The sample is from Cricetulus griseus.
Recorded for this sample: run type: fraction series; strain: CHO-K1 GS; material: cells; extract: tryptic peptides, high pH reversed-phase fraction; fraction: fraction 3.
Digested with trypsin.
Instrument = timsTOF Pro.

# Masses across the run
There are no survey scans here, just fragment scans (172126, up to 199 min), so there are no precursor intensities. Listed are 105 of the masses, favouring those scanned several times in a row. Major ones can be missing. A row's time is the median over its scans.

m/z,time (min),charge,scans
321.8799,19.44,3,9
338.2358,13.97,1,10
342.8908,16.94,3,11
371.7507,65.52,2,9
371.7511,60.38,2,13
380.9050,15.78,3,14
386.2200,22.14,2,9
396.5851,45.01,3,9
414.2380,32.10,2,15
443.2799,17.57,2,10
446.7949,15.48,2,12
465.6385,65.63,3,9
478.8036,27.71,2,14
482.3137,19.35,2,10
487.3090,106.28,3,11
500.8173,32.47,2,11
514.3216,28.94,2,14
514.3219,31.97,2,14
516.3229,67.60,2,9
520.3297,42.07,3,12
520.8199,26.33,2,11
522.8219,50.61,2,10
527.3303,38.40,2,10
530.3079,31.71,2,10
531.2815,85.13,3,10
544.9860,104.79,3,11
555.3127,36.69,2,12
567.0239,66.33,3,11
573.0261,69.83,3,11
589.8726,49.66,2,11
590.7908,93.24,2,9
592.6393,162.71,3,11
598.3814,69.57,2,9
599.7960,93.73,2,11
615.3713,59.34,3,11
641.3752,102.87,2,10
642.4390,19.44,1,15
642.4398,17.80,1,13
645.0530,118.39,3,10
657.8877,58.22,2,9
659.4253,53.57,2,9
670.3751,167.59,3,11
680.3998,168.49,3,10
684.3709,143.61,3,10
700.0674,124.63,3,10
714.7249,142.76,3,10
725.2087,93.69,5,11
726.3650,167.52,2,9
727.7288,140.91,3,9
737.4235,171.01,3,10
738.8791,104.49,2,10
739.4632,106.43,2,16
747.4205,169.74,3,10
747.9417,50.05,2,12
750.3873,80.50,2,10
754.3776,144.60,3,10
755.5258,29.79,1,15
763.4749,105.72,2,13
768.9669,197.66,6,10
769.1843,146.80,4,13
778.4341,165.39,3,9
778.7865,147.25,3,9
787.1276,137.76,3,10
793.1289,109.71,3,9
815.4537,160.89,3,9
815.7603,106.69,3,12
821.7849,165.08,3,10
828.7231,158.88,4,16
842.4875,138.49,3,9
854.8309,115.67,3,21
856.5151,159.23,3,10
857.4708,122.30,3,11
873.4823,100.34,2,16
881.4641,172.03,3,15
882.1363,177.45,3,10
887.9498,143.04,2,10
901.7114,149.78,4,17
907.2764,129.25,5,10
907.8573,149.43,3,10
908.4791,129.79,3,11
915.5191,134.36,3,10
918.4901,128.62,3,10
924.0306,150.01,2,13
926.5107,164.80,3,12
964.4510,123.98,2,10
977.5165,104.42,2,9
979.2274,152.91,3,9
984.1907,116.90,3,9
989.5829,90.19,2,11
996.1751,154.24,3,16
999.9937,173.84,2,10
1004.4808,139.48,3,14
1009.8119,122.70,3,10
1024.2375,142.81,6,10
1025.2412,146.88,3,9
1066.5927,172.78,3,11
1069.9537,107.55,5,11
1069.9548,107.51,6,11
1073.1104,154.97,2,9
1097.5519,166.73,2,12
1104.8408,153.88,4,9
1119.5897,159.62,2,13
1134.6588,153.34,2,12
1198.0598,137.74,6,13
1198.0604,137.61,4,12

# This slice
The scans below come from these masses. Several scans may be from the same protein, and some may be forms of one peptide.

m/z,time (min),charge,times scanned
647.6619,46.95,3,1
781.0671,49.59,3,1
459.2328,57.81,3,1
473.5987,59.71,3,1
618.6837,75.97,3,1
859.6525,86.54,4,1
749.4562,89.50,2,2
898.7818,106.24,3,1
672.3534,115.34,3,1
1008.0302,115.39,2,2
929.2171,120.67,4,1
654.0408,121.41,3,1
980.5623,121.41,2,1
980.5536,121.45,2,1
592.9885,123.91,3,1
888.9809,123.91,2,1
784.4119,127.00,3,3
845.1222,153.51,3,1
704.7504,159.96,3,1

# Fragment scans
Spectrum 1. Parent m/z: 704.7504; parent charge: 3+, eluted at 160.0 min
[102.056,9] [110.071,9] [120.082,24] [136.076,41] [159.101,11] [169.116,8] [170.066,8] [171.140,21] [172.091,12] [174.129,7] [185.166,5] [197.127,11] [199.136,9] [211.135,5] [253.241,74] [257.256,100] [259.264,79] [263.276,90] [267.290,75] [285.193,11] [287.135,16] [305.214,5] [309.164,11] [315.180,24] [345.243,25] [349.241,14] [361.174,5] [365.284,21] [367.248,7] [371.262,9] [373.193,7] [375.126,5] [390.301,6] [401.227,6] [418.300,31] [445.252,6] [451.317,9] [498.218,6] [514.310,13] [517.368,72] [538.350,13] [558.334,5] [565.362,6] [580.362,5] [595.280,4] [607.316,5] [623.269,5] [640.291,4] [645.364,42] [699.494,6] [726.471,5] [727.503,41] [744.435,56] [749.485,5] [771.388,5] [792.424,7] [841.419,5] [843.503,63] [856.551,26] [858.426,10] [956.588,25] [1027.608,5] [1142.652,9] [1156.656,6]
Annotation:
  445.25 y4+
  558.33 y5+
  645.36 y6+
  744.44 y7+
  843.50 y8+
  956.59 y9+
  1142.65 y11+
  418.30 b1+
  517.37 b2+
  727.50 b4+
  856.55 b5+
  1027.61 b7+
  1156.66 b8+
  390.30 a1+
  640.29 int PLENGE
  102.06 imm(E)
  305.21 tag ion
Proposed sequence: (tmtpro)-IVPLENGEIVVSLVNGR (confidence 99%)
Source protein: Laminin subunit alpha-5 (Lama5, G3HGW6)

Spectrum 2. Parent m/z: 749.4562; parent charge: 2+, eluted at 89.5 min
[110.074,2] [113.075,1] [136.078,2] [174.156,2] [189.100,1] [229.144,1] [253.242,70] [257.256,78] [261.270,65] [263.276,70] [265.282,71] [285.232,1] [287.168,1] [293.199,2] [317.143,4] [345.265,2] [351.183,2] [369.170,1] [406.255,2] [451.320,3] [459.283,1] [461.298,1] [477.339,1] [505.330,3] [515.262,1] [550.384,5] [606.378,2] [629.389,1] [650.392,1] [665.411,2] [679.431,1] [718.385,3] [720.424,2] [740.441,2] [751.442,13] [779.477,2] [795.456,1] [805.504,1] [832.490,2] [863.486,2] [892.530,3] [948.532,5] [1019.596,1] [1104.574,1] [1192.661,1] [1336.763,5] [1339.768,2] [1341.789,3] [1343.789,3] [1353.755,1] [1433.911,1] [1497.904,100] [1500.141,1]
Annotation:
  451.32 y1+
  550.38 y2+
  665.41 y3+
  892.53 y6+
  406.26 b1+
  505.33 b2+
  606.38 b3+
  720.42 b5+
  948.53 b7+
  477.34 a2+
  740.44 prec-H2O++
  1497.90 prec+
Proposed sequence: (tmtpro)-TVTGGLDVK(tmtpro) (confidence 90%)
Source protein: Coiled-coil domain-containing protein 86 (Ccdc86, G3IE01)

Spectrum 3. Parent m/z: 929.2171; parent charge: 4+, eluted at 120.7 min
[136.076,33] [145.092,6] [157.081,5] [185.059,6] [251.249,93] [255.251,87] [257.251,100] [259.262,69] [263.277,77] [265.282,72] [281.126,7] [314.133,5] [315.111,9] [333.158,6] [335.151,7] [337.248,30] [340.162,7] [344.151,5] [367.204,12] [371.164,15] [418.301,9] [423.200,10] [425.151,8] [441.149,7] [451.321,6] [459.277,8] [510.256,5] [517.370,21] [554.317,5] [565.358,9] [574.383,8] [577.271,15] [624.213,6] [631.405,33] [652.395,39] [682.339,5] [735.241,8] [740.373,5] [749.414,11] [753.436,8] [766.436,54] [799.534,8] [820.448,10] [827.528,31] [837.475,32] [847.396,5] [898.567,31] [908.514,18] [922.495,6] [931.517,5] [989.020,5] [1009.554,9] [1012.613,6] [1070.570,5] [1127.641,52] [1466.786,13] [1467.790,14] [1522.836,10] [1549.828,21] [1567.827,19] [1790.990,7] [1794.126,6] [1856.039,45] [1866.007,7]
Annotation:
  451.32 y1+
  565.36 y2+
  652.40 y3+
  766.44 y4+
  837.48 y5+
  908.51 y6+
  1009.55 y7+
  418.30 b1+
  517.37 b2+
  574.38 b3+
  631.41 b4+
  827.53 b6+
  898.57 b7+
  1012.61 b9+
  1127.64 b10+
  1466.79 b13+
  1567.83 b14+
  1866.01 b17+
  749.41 y4-NH3+
  820.45 y5-NH3+
  1549.83 b14-H2O+
  1790.99 b16-H2O+
  799.53 a6+
  340.16 int PNQ
  136.08 imm(Y)
  1467.79 b13+ iso1
Proposed sequence: (tmtpro)-LVGGPVAGGDPNQTIQGQYC(cam)DIC(cam)TAANSNK(tmtpro) (confidence 99%)
Source protein: Laminin subunit alpha-5 (Lama5, G3HGW6)

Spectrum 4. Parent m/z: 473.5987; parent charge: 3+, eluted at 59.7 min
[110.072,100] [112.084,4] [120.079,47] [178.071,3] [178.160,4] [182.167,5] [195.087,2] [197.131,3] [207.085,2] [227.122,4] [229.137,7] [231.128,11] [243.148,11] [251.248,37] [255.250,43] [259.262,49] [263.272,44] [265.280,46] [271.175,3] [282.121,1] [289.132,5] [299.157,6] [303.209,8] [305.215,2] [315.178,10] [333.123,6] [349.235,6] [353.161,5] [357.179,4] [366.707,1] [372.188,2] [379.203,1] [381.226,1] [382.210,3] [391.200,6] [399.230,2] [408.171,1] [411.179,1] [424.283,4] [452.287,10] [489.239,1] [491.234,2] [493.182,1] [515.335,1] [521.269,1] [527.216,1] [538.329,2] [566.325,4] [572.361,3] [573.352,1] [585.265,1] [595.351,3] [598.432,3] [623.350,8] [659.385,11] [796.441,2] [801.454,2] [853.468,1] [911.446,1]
Annotation:
  515.34 y4+
  572.36 y5+
  659.39 y6+
  796.44 y7+
  853.47 y8+
  452.29 b1+
  566.33 b2+
  623.35 b3+
  271.18 y2-NH3+
  399.23 y3-NH3+
  372.19 b4-NH3++
  424.28 a1+
  538.33 a2+
  595.35 a3+
  282.12 int GHS
  110.07 imm(H)
  120.08 imm(F)
  305.22 tag ion
Proposed sequence: (tmtpro)-FNGHSGVQLR (confidence 99%)
Source protein: Laminin subunit alpha-5 (Lama5, G3HGW6)

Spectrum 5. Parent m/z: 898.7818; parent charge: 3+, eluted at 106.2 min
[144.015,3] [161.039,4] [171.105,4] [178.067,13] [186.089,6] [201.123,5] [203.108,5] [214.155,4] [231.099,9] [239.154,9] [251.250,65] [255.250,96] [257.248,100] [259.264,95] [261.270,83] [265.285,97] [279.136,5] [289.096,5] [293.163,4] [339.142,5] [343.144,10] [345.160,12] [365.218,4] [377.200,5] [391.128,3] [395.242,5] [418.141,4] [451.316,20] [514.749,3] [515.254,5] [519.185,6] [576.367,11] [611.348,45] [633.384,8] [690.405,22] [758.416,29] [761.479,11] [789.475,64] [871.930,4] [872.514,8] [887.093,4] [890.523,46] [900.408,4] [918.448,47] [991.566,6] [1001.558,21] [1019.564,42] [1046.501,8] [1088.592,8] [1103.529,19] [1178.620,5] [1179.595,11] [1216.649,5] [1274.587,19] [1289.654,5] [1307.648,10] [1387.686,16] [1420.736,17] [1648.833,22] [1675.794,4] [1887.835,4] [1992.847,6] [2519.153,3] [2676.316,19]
Annotation:
  451.32 y1+
  611.35 y2+
  758.42 y3+
  918.45 y4+
  1046.50 y5+
  1103.53 y6+
  1274.59 y8+
  1387.69 y9+
  576.37 b3+
  633.38 b4+
  690.41 b5+
  789.48 b6+
  890.52 b7+
  1019.56 b8+
  1179.60 b9+
  1307.65 b10+
  1420.74 b11+
  1648.83 b14+
  1887.84 y13-H2O+
  872.51 b7-H2O+
  1001.56 b8-H2O+
  1289.65 b10-H2O+
  761.48 a6+
  991.57 a8+
  201.12 int VT
  289.10 int C(cam)Q
  391.13 int TEC(cam)
  519.19 int TEC(cam)Q
Proposed sequence: (tmtpro)-GTLGGVTEC(cam)QLGNGQC(cam)FC(cam)K(tmtpro) (confidence 99%)
Source protein: Laminin subunit alpha-5 (Lama5, G3HGW6)

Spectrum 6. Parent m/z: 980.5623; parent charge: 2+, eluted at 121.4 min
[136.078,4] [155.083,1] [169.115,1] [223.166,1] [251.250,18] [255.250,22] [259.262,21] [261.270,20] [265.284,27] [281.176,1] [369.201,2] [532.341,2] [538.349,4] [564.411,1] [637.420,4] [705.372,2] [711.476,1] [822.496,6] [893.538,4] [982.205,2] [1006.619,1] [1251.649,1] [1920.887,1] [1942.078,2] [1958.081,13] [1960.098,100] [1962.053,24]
Annotation:
  564.41 y2+
  711.48 y3+
  705.37 b4+
  1960.10 prec+
  136.08 imm(Y)
Proposed sequence: (tmtpro)-TSPDGPYQVFLK(tmtpro) (confidence 90%)
Source protein: Laminin subunit alpha-5 (Lama5, G3HGW6)

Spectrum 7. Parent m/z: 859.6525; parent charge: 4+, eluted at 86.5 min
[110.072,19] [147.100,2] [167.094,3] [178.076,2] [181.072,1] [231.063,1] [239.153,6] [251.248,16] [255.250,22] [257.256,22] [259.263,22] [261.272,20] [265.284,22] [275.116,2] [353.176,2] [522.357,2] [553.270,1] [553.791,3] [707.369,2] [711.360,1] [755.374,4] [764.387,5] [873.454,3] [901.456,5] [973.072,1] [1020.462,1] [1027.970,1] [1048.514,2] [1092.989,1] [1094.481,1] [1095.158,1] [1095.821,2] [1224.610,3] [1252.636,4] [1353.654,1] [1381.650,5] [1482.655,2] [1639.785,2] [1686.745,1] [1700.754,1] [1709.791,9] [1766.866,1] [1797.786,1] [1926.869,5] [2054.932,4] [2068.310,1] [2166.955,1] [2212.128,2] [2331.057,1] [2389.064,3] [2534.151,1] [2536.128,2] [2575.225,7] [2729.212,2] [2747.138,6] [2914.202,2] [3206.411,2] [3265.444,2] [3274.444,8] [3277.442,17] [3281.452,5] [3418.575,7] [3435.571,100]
Annotation:
  522.36 y2+
  711.36 y10++
  1766.87 y13+
  1926.87 y14+
  2054.93 y15+
  1027.97 y15++
  2331.06 y17+
  2729.21 y21+
  707.37 b3+
  764.39 b4+
  901.46 b5+
  1048.51 b6+
  553.27 b7++
  1381.65 b9+
  755.37 b10++
  1797.79 b12+
  2914.20 b22+
  2166.96 y16-NH3+
  873.45 a5+
  1353.65 a9+
  3435.57 prec+
  110.07 imm(H)
Proposed sequence: (tmtpro)-C(cam)LEGHFGFEQC(cam)QGC(cam)RPC(cam)TC(cam)GPAAK(tmtpro) (confidence 90%)
Source protein: Laminin subunit alpha-5 (Lama5, G3HGW6)

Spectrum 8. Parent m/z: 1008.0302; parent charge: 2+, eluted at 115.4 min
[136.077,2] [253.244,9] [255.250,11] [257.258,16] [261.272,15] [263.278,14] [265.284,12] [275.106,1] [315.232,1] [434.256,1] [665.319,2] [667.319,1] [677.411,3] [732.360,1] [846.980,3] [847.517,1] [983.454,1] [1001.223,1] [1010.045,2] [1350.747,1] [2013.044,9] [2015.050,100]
Annotation:
  677.41 y3+
  847.52 y5+
  1350.75 y9+
  434.26 b1+
  665.32 b3+
  2015.05 prec+
  136.08 imm(Y)
Proposed sequence: (tmtpro)-EC(cam)APGYWGLPEK(tmtpro) (confidence 90%)
Source protein: Laminin subunit alpha-5 (Lama5, G3HGW6)

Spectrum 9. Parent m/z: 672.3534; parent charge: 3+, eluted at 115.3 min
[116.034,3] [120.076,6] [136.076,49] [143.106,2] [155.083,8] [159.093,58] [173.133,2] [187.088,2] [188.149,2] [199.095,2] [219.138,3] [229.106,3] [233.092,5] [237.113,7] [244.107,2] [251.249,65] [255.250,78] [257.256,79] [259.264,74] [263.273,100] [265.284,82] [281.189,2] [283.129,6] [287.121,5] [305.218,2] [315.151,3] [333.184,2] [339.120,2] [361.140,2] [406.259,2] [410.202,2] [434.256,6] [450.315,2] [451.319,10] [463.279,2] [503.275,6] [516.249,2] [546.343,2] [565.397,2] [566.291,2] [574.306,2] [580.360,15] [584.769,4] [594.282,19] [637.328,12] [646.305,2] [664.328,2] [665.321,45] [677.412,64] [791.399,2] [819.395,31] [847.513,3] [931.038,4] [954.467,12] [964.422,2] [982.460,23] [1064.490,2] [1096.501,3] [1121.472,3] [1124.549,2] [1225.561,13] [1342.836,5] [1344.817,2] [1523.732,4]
The same neutral mass as scan 8, in a different charge state and at about the same time. Shared peaks include scan 8's b1+, b3+, y3+ and y5+.
Annotation:
  451.32 y1+
  580.36 y2+
  677.41 y3+
  847.51 y5+
  791.40 y11++
  434.26 b1+
  594.28 b2+
  665.32 b3+
  819.40 b5+
  982.46 b6+
  1225.56 b8+
  406.26 a1+
  566.29 a2+
  637.33 a3+
  954.47 a6+
  136.08 imm(Y)
  159.09 imm(W)
Proposed sequence: (tmtpro)-EC(cam)APGYWGLPEK(tmtpro) (confidence 99%)
Source protein: Laminin subunit alpha-5 (Lama5, G3HGW6)

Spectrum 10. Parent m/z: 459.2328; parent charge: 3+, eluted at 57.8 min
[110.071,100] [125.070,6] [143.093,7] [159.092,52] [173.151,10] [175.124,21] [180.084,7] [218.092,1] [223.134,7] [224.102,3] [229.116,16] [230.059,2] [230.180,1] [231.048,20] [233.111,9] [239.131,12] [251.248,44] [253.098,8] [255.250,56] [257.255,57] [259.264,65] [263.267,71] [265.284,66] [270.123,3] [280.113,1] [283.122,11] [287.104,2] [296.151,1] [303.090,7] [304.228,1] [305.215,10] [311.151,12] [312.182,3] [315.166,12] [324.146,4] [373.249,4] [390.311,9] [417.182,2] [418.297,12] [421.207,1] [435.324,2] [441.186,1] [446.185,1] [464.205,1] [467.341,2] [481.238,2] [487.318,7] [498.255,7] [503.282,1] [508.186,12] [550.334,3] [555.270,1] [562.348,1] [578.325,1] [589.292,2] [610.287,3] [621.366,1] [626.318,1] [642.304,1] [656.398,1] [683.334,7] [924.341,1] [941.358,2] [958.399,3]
Annotation:
  312.18 y2+
  498.26 y3+
  626.32 y4+
  683.33 y5+
  958.40 y7+
  418.30 b1+
  578.33 b2+
  481.24 y3-NH3+
  941.36 y7-NH3+
  390.31 a1+
  550.33 a2+
  110.07 imm(H)
  159.09 imm(W)
  305.22 tag ion
Proposed sequence: (tmtpro)-LC(cam)DGQWHR (confidence 99%)
Source protein: Laminin subunit alpha-5 (Lama5, G3HGW6)

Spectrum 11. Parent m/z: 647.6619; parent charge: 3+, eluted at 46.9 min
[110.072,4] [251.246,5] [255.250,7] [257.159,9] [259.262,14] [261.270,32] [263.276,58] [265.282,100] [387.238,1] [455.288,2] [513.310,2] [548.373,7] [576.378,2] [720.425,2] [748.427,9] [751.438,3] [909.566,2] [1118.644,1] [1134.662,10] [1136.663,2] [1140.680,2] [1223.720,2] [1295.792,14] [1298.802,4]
Annotation:
  513.31 b2+
  257.16 b2++
  110.07 imm(H)
Proposed sequence: (tmtpro)-AHVC(cam)GQAC(cam)AAC(cam)K(tmtpro) (confidence 60%)
Source protein: Laminin subunit alpha-5 (Lama5, G3HGW6), if the peptide is right

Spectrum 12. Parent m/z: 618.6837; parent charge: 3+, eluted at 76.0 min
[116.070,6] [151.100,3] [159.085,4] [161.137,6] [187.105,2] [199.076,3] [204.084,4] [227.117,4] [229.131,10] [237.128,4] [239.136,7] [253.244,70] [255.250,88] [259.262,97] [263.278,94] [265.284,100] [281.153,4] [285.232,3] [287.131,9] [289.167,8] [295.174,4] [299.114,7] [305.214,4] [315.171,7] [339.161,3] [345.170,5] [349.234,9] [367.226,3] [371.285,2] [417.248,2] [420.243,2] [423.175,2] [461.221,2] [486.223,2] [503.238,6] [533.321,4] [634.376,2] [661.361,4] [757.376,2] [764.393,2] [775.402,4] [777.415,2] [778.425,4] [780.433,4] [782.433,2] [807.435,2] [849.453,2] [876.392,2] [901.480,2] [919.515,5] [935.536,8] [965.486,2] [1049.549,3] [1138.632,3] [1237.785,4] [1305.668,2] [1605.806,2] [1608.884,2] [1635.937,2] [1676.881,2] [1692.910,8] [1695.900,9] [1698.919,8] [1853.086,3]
Annotation:
  503.24 y4+
  935.54 y5+
  661.36 y9++
  533.32 b2+
  634.38 b3+
  1608.88 b9+
  229.13 y2-NH3+
  305.21 tag ion
Proposed sequence: (tmtpro)-LDTAVDK(tmtpro)PC(cam)AR (confidence 90%)
Source protein: Laminin subunit alpha-5 (Lama5, G3HGW6)

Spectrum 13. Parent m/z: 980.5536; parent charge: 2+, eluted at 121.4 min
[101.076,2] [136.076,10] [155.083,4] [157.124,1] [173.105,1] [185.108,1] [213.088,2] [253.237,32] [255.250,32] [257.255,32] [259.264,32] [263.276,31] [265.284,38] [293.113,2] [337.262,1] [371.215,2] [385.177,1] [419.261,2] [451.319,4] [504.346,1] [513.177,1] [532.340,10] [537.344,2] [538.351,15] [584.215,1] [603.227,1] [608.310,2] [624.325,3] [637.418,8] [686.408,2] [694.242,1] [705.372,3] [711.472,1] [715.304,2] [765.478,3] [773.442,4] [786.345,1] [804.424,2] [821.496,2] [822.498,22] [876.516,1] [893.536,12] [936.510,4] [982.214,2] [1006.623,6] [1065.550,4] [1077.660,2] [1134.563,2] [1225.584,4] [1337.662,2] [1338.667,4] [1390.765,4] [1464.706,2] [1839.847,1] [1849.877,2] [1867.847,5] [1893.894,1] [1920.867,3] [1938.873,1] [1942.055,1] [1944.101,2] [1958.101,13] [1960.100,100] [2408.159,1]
Annotation:
  451.32 y1+
  711.47 y3+
  705.37 b4+
  1960.10 prec+
  136.08 imm(Y)
Proposed sequence: (tmtpro)-TSPDGPYQVFLK(tmtpro) (confidence 90%)
Source protein: Laminin subunit alpha-5 (Lama5, G3HGW6)

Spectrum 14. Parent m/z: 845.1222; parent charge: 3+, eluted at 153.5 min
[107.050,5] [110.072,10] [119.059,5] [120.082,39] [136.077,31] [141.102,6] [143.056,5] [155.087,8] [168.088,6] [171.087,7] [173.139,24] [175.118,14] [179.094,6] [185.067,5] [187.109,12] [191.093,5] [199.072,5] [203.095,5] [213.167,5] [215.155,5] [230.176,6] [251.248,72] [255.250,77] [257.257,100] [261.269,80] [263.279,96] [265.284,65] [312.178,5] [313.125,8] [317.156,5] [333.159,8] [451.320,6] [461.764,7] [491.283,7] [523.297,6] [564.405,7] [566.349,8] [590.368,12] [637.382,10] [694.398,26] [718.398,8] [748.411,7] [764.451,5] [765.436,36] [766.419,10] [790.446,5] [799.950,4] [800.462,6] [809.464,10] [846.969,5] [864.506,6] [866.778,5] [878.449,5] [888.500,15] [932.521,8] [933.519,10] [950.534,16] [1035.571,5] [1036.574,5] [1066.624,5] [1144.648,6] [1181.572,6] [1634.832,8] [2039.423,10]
Annotation: no assignments
Proposed sequence: no reliable match

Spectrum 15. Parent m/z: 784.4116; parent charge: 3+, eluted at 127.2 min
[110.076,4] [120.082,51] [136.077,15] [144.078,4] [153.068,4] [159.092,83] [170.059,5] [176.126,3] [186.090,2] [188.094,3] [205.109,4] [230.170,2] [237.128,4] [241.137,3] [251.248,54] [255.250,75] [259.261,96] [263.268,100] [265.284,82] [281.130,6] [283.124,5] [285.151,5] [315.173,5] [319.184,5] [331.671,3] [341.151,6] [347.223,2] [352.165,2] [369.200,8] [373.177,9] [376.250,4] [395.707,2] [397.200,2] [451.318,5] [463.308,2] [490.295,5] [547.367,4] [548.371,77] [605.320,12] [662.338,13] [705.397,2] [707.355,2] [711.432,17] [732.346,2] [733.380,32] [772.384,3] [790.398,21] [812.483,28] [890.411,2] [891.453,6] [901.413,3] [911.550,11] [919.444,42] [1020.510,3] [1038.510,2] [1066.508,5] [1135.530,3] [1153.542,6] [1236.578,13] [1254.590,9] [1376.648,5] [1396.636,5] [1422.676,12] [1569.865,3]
Annotation:
  451.32 y1+
  548.37 y2+
  711.43 y3+
  812.48 y4+
  911.55 y5+
  376.25 b1+
  490.30 b2+
  605.32 b3+
  662.34 b4+
  733.38 b5+
  790.40 b6+
  919.44 b7+
  1066.51 b8+
  1153.54 b9+
  1254.59 b10+
  772.38 b6-H2O+
  1135.53 b9-H2O+
  1236.58 b10-H2O+
  891.45 a7+
  1038.51 a8+
  120.08 imm(F)
  136.08 imm(Y)
  159.09 imm(W)
Proposed sequence: (tmtpro)-ANDGAGEFSTWVTYPK(tmtpro) (confidence 99%)
Source protein: Laminin subunit alpha-5 (Lama5, G3HGW6)

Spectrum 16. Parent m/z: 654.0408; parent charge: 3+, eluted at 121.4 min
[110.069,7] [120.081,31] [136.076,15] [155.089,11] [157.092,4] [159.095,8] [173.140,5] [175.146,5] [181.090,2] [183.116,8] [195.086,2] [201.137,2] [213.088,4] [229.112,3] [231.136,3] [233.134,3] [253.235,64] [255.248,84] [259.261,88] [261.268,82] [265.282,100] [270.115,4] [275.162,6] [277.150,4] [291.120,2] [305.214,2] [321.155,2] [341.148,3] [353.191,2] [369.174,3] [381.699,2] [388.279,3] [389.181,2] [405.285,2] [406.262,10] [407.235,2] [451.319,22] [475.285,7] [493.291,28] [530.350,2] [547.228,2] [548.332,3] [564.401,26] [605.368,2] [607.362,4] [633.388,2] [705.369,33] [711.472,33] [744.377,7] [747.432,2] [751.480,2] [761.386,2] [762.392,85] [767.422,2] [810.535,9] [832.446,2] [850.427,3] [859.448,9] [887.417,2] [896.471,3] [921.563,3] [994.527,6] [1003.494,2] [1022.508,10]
Same neutral mass as scan 13, in a different charge state and at about the same time. Recurring here: that scan's b4+, y1+ and y3+.
Annotation:
  451.32 y1+
  564.40 y2+
  711.47 y3+
  810.54 y4+
  406.26 b1+
  493.29 b2+
  705.37 b4+
  762.39 b5+
  859.45 b6+
  1022.51 b7+
  921.56 y5-NH3+
  475.29 b2-H2O+
  744.38 b5-H2O+
  389.18 int PYQ
  120.08 imm(F)
  136.08 imm(Y)
  305.21 tag ion
Proposed sequence: (tmtpro)-TSPDGPYQVFLK(tmtpro) (confidence 99%)
Source protein: Laminin subunit alpha-5 (Lama5, G3HGW6)

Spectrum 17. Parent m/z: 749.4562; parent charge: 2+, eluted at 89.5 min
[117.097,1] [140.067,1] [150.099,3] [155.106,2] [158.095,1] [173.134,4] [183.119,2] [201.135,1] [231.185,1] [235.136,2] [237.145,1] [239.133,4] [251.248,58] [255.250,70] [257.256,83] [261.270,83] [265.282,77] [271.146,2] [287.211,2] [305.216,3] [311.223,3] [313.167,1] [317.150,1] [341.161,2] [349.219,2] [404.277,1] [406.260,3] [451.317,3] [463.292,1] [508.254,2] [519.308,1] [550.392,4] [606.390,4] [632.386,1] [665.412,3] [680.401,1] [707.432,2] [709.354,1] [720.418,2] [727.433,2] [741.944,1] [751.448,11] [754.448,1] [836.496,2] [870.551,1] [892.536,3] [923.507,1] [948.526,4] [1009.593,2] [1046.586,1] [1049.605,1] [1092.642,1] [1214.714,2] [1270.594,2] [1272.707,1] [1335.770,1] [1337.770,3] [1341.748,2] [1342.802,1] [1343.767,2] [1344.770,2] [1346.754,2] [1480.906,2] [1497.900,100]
The same precursor as scan 2 and at about the same time. Recurring here: that scan's b1+, b5+, b7+, y1+, y3+ and y6+.
Annotation:
  451.32 y1+
  665.41 y3+
  892.54 y6+
  1092.64 y8+
  406.26 b1+
  720.42 b5+
  948.53 b7+
  1497.90 prec+
Proposed sequence: (tmtpro)-TVTGGLDVK(tmtpro) (confidence 90%)
Source protein: Coiled-coil domain-containing protein 86 (Ccdc86, G3IE01)

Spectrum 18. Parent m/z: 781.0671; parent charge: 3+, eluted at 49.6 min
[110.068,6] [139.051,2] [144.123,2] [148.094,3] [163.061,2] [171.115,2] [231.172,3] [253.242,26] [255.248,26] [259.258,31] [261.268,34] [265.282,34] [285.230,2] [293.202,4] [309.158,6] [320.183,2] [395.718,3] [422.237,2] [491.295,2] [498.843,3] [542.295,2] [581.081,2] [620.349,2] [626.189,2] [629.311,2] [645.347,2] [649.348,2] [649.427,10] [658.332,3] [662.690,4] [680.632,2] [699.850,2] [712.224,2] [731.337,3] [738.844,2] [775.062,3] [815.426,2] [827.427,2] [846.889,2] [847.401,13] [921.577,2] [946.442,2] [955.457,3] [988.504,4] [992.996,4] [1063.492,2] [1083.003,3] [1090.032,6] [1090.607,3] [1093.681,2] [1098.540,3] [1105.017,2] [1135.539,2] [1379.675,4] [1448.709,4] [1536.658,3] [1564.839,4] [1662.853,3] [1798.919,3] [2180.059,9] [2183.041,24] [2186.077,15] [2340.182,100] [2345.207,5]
Annotation:
  649.43 y3+
  738.84 b10++
  846.89 b12++
  815.43 b4-NH3+
  775.06 prec-H2O+++
Proposed sequence: (tmtpro)-C(cam)RPNTQGPTC(cam)SEPTK(tmtpro) (confidence 60%)
Source protein: Laminin subunit alpha-5 (Lama5, G3HGW6), if the peptide is right

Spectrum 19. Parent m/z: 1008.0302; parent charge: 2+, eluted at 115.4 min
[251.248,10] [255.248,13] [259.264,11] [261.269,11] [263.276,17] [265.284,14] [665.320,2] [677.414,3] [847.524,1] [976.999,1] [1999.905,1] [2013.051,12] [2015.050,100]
The same precursor as scan 8 and at about the same time. Recurring here: scan 8's b3+, y3+ and y5+.
Annotation:
  677.41 y3+
  847.52 y5+
  665.32 b3+
  2015.05 prec+
Proposed sequence: (tmtpro)-EC(cam)APGYWGLPEK(tmtpro) (confidence 90%)
Source protein: Laminin subunit alpha-5 (Lama5, G3HGW6)

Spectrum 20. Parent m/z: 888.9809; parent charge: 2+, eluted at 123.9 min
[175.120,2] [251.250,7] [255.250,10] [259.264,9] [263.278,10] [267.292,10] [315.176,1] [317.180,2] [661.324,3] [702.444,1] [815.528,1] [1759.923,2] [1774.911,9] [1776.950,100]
Annotation:
  175.12 y1+
  661.32 y6+
  702.44 b4+
  815.53 b5+
  1776.95 prec+
Proposed sequence: (tmtpro)-VNLAIWDTAGQER (confidence 90%)
Source protein: Ras-related protein Rab-21 (A0A8C2QNV7)

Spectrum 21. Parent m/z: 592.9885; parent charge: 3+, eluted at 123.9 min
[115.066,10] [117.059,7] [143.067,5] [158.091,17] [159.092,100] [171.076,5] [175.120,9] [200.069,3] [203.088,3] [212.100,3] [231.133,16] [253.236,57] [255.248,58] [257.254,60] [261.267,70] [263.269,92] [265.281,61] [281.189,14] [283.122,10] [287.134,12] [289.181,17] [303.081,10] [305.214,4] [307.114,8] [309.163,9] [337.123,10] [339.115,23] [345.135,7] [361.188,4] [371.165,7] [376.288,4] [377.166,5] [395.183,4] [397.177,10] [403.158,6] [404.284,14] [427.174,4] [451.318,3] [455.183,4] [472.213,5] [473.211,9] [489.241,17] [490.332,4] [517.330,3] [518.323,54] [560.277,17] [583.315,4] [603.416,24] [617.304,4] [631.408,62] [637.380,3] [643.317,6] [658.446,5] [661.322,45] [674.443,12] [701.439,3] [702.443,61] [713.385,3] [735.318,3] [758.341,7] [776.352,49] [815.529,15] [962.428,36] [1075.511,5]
Same neutral mass as scan 20, in a different charge state and at about the same time. The peaks in common include that scan's b4+, b5+, y1+ and y6+.
Annotation:
  175.12 y1+
  489.24 y4+
  560.28 y5+
  661.32 y6+
  776.35 y7+
  962.43 y8+
  1075.51 y9+
  404.28 b1+
  518.32 b2+
  631.41 b3+
  702.44 b4+
  815.53 b5+
  158.09 y1-NH3+
  287.13 y2-NH3+
  472.21 y4-NH3+
  643.32 y6-H2O+
  758.34 y7-H2O+
  473.21 y8-NH3++
  376.29 a1+
  490.33 a2+
  603.42 a3+
  403.16 int WDT
  159.09 imm(W)
  305.21 tag ion
Proposed sequence: (tmtpro)-VNLAIWDTAGQER (confidence 99%)
Source protein: Ras-related protein Rab-21 (A0A8C2QNV7)

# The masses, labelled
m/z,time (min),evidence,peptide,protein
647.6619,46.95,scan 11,(tmtpro)-AHVC(cam)GQAC(cam)AAC(cam)K(tmtpro) (uncertain),"Lama5, if the peptide is right"
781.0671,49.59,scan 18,(tmtpro)-C(cam)RPNTQGPTC(cam)SEPTK(tmtpro) (uncertain),"Lama5, if the peptide is right"
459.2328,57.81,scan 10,(tmtpro)-LC(cam)DGQWHR,Lama5
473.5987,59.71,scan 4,(tmtpro)-FNGHSGVQLR,Lama5
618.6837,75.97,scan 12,(tmtpro)-LDTAVDK(tmtpro)PC(cam)AR,Lama5
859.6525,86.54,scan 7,(tmtpro)-C(cam)LEGHFGFEQC(cam)QGC(cam)RPC(cam)TC(cam)GPAAK(tmtpro),Lama5
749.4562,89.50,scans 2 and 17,(tmtpro)-TVTGGLDVK(tmtpro),Ccdc86
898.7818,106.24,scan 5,(tmtpro)-GTLGGVTEC(cam)QLGNGQC(cam)FC(cam)K(tmtpro),Lama5
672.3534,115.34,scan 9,(tmtpro)-EC(cam)APGYWGLPEK(tmtpro),Lama5
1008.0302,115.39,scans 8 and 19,(tmtpro)-EC(cam)APGYWGLPEK(tmtpro),Lama5
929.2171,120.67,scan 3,(tmtpro)-LVGGPVAGGDPNQTIQGQYC(cam)DIC(cam)TAANSNK(tmtpro),Lama5
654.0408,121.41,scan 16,(tmtpro)-TSPDGPYQVFLK(tmtpro),Lama5
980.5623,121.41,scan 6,(tmtpro)-TSPDGPYQVFLK(tmtpro),Lama5
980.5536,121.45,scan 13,(tmtpro)-TSPDGPYQVFLK(tmtpro),Lama5
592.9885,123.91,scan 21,(tmtpro)-VNLAIWDTAGQER,Ras-related protein Rab-21 (A0A8C2QNV7)
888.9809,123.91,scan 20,(tmtpro)-VNLAIWDTAGQER,Ras-related protein Rab-21 (A0A8C2QNV7)
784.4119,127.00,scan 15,(tmtpro)-ANDGAGEFSTWVTYPK(tmtpro),Lama5
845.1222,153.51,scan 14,unassigned,-
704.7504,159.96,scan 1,(tmtpro)-IVPLENGEIVVSLVNGR,Lama5

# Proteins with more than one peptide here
- Scans 1, 3, 4, 5, 6, 7, 8, 9, 10, 12, 13, 15, 16 and 19: 10 peptides of Laminin subunit alpha-5 (Lama5, G3HGW6). These scans cover residues 91-120, 229-245, 787-805, 2056-2079, 2103-2114, 2741-2750, 2925-2935, 3170-3181 and 3581-3604 of its 3735 residues. Scans 11 and 18 may belong here too.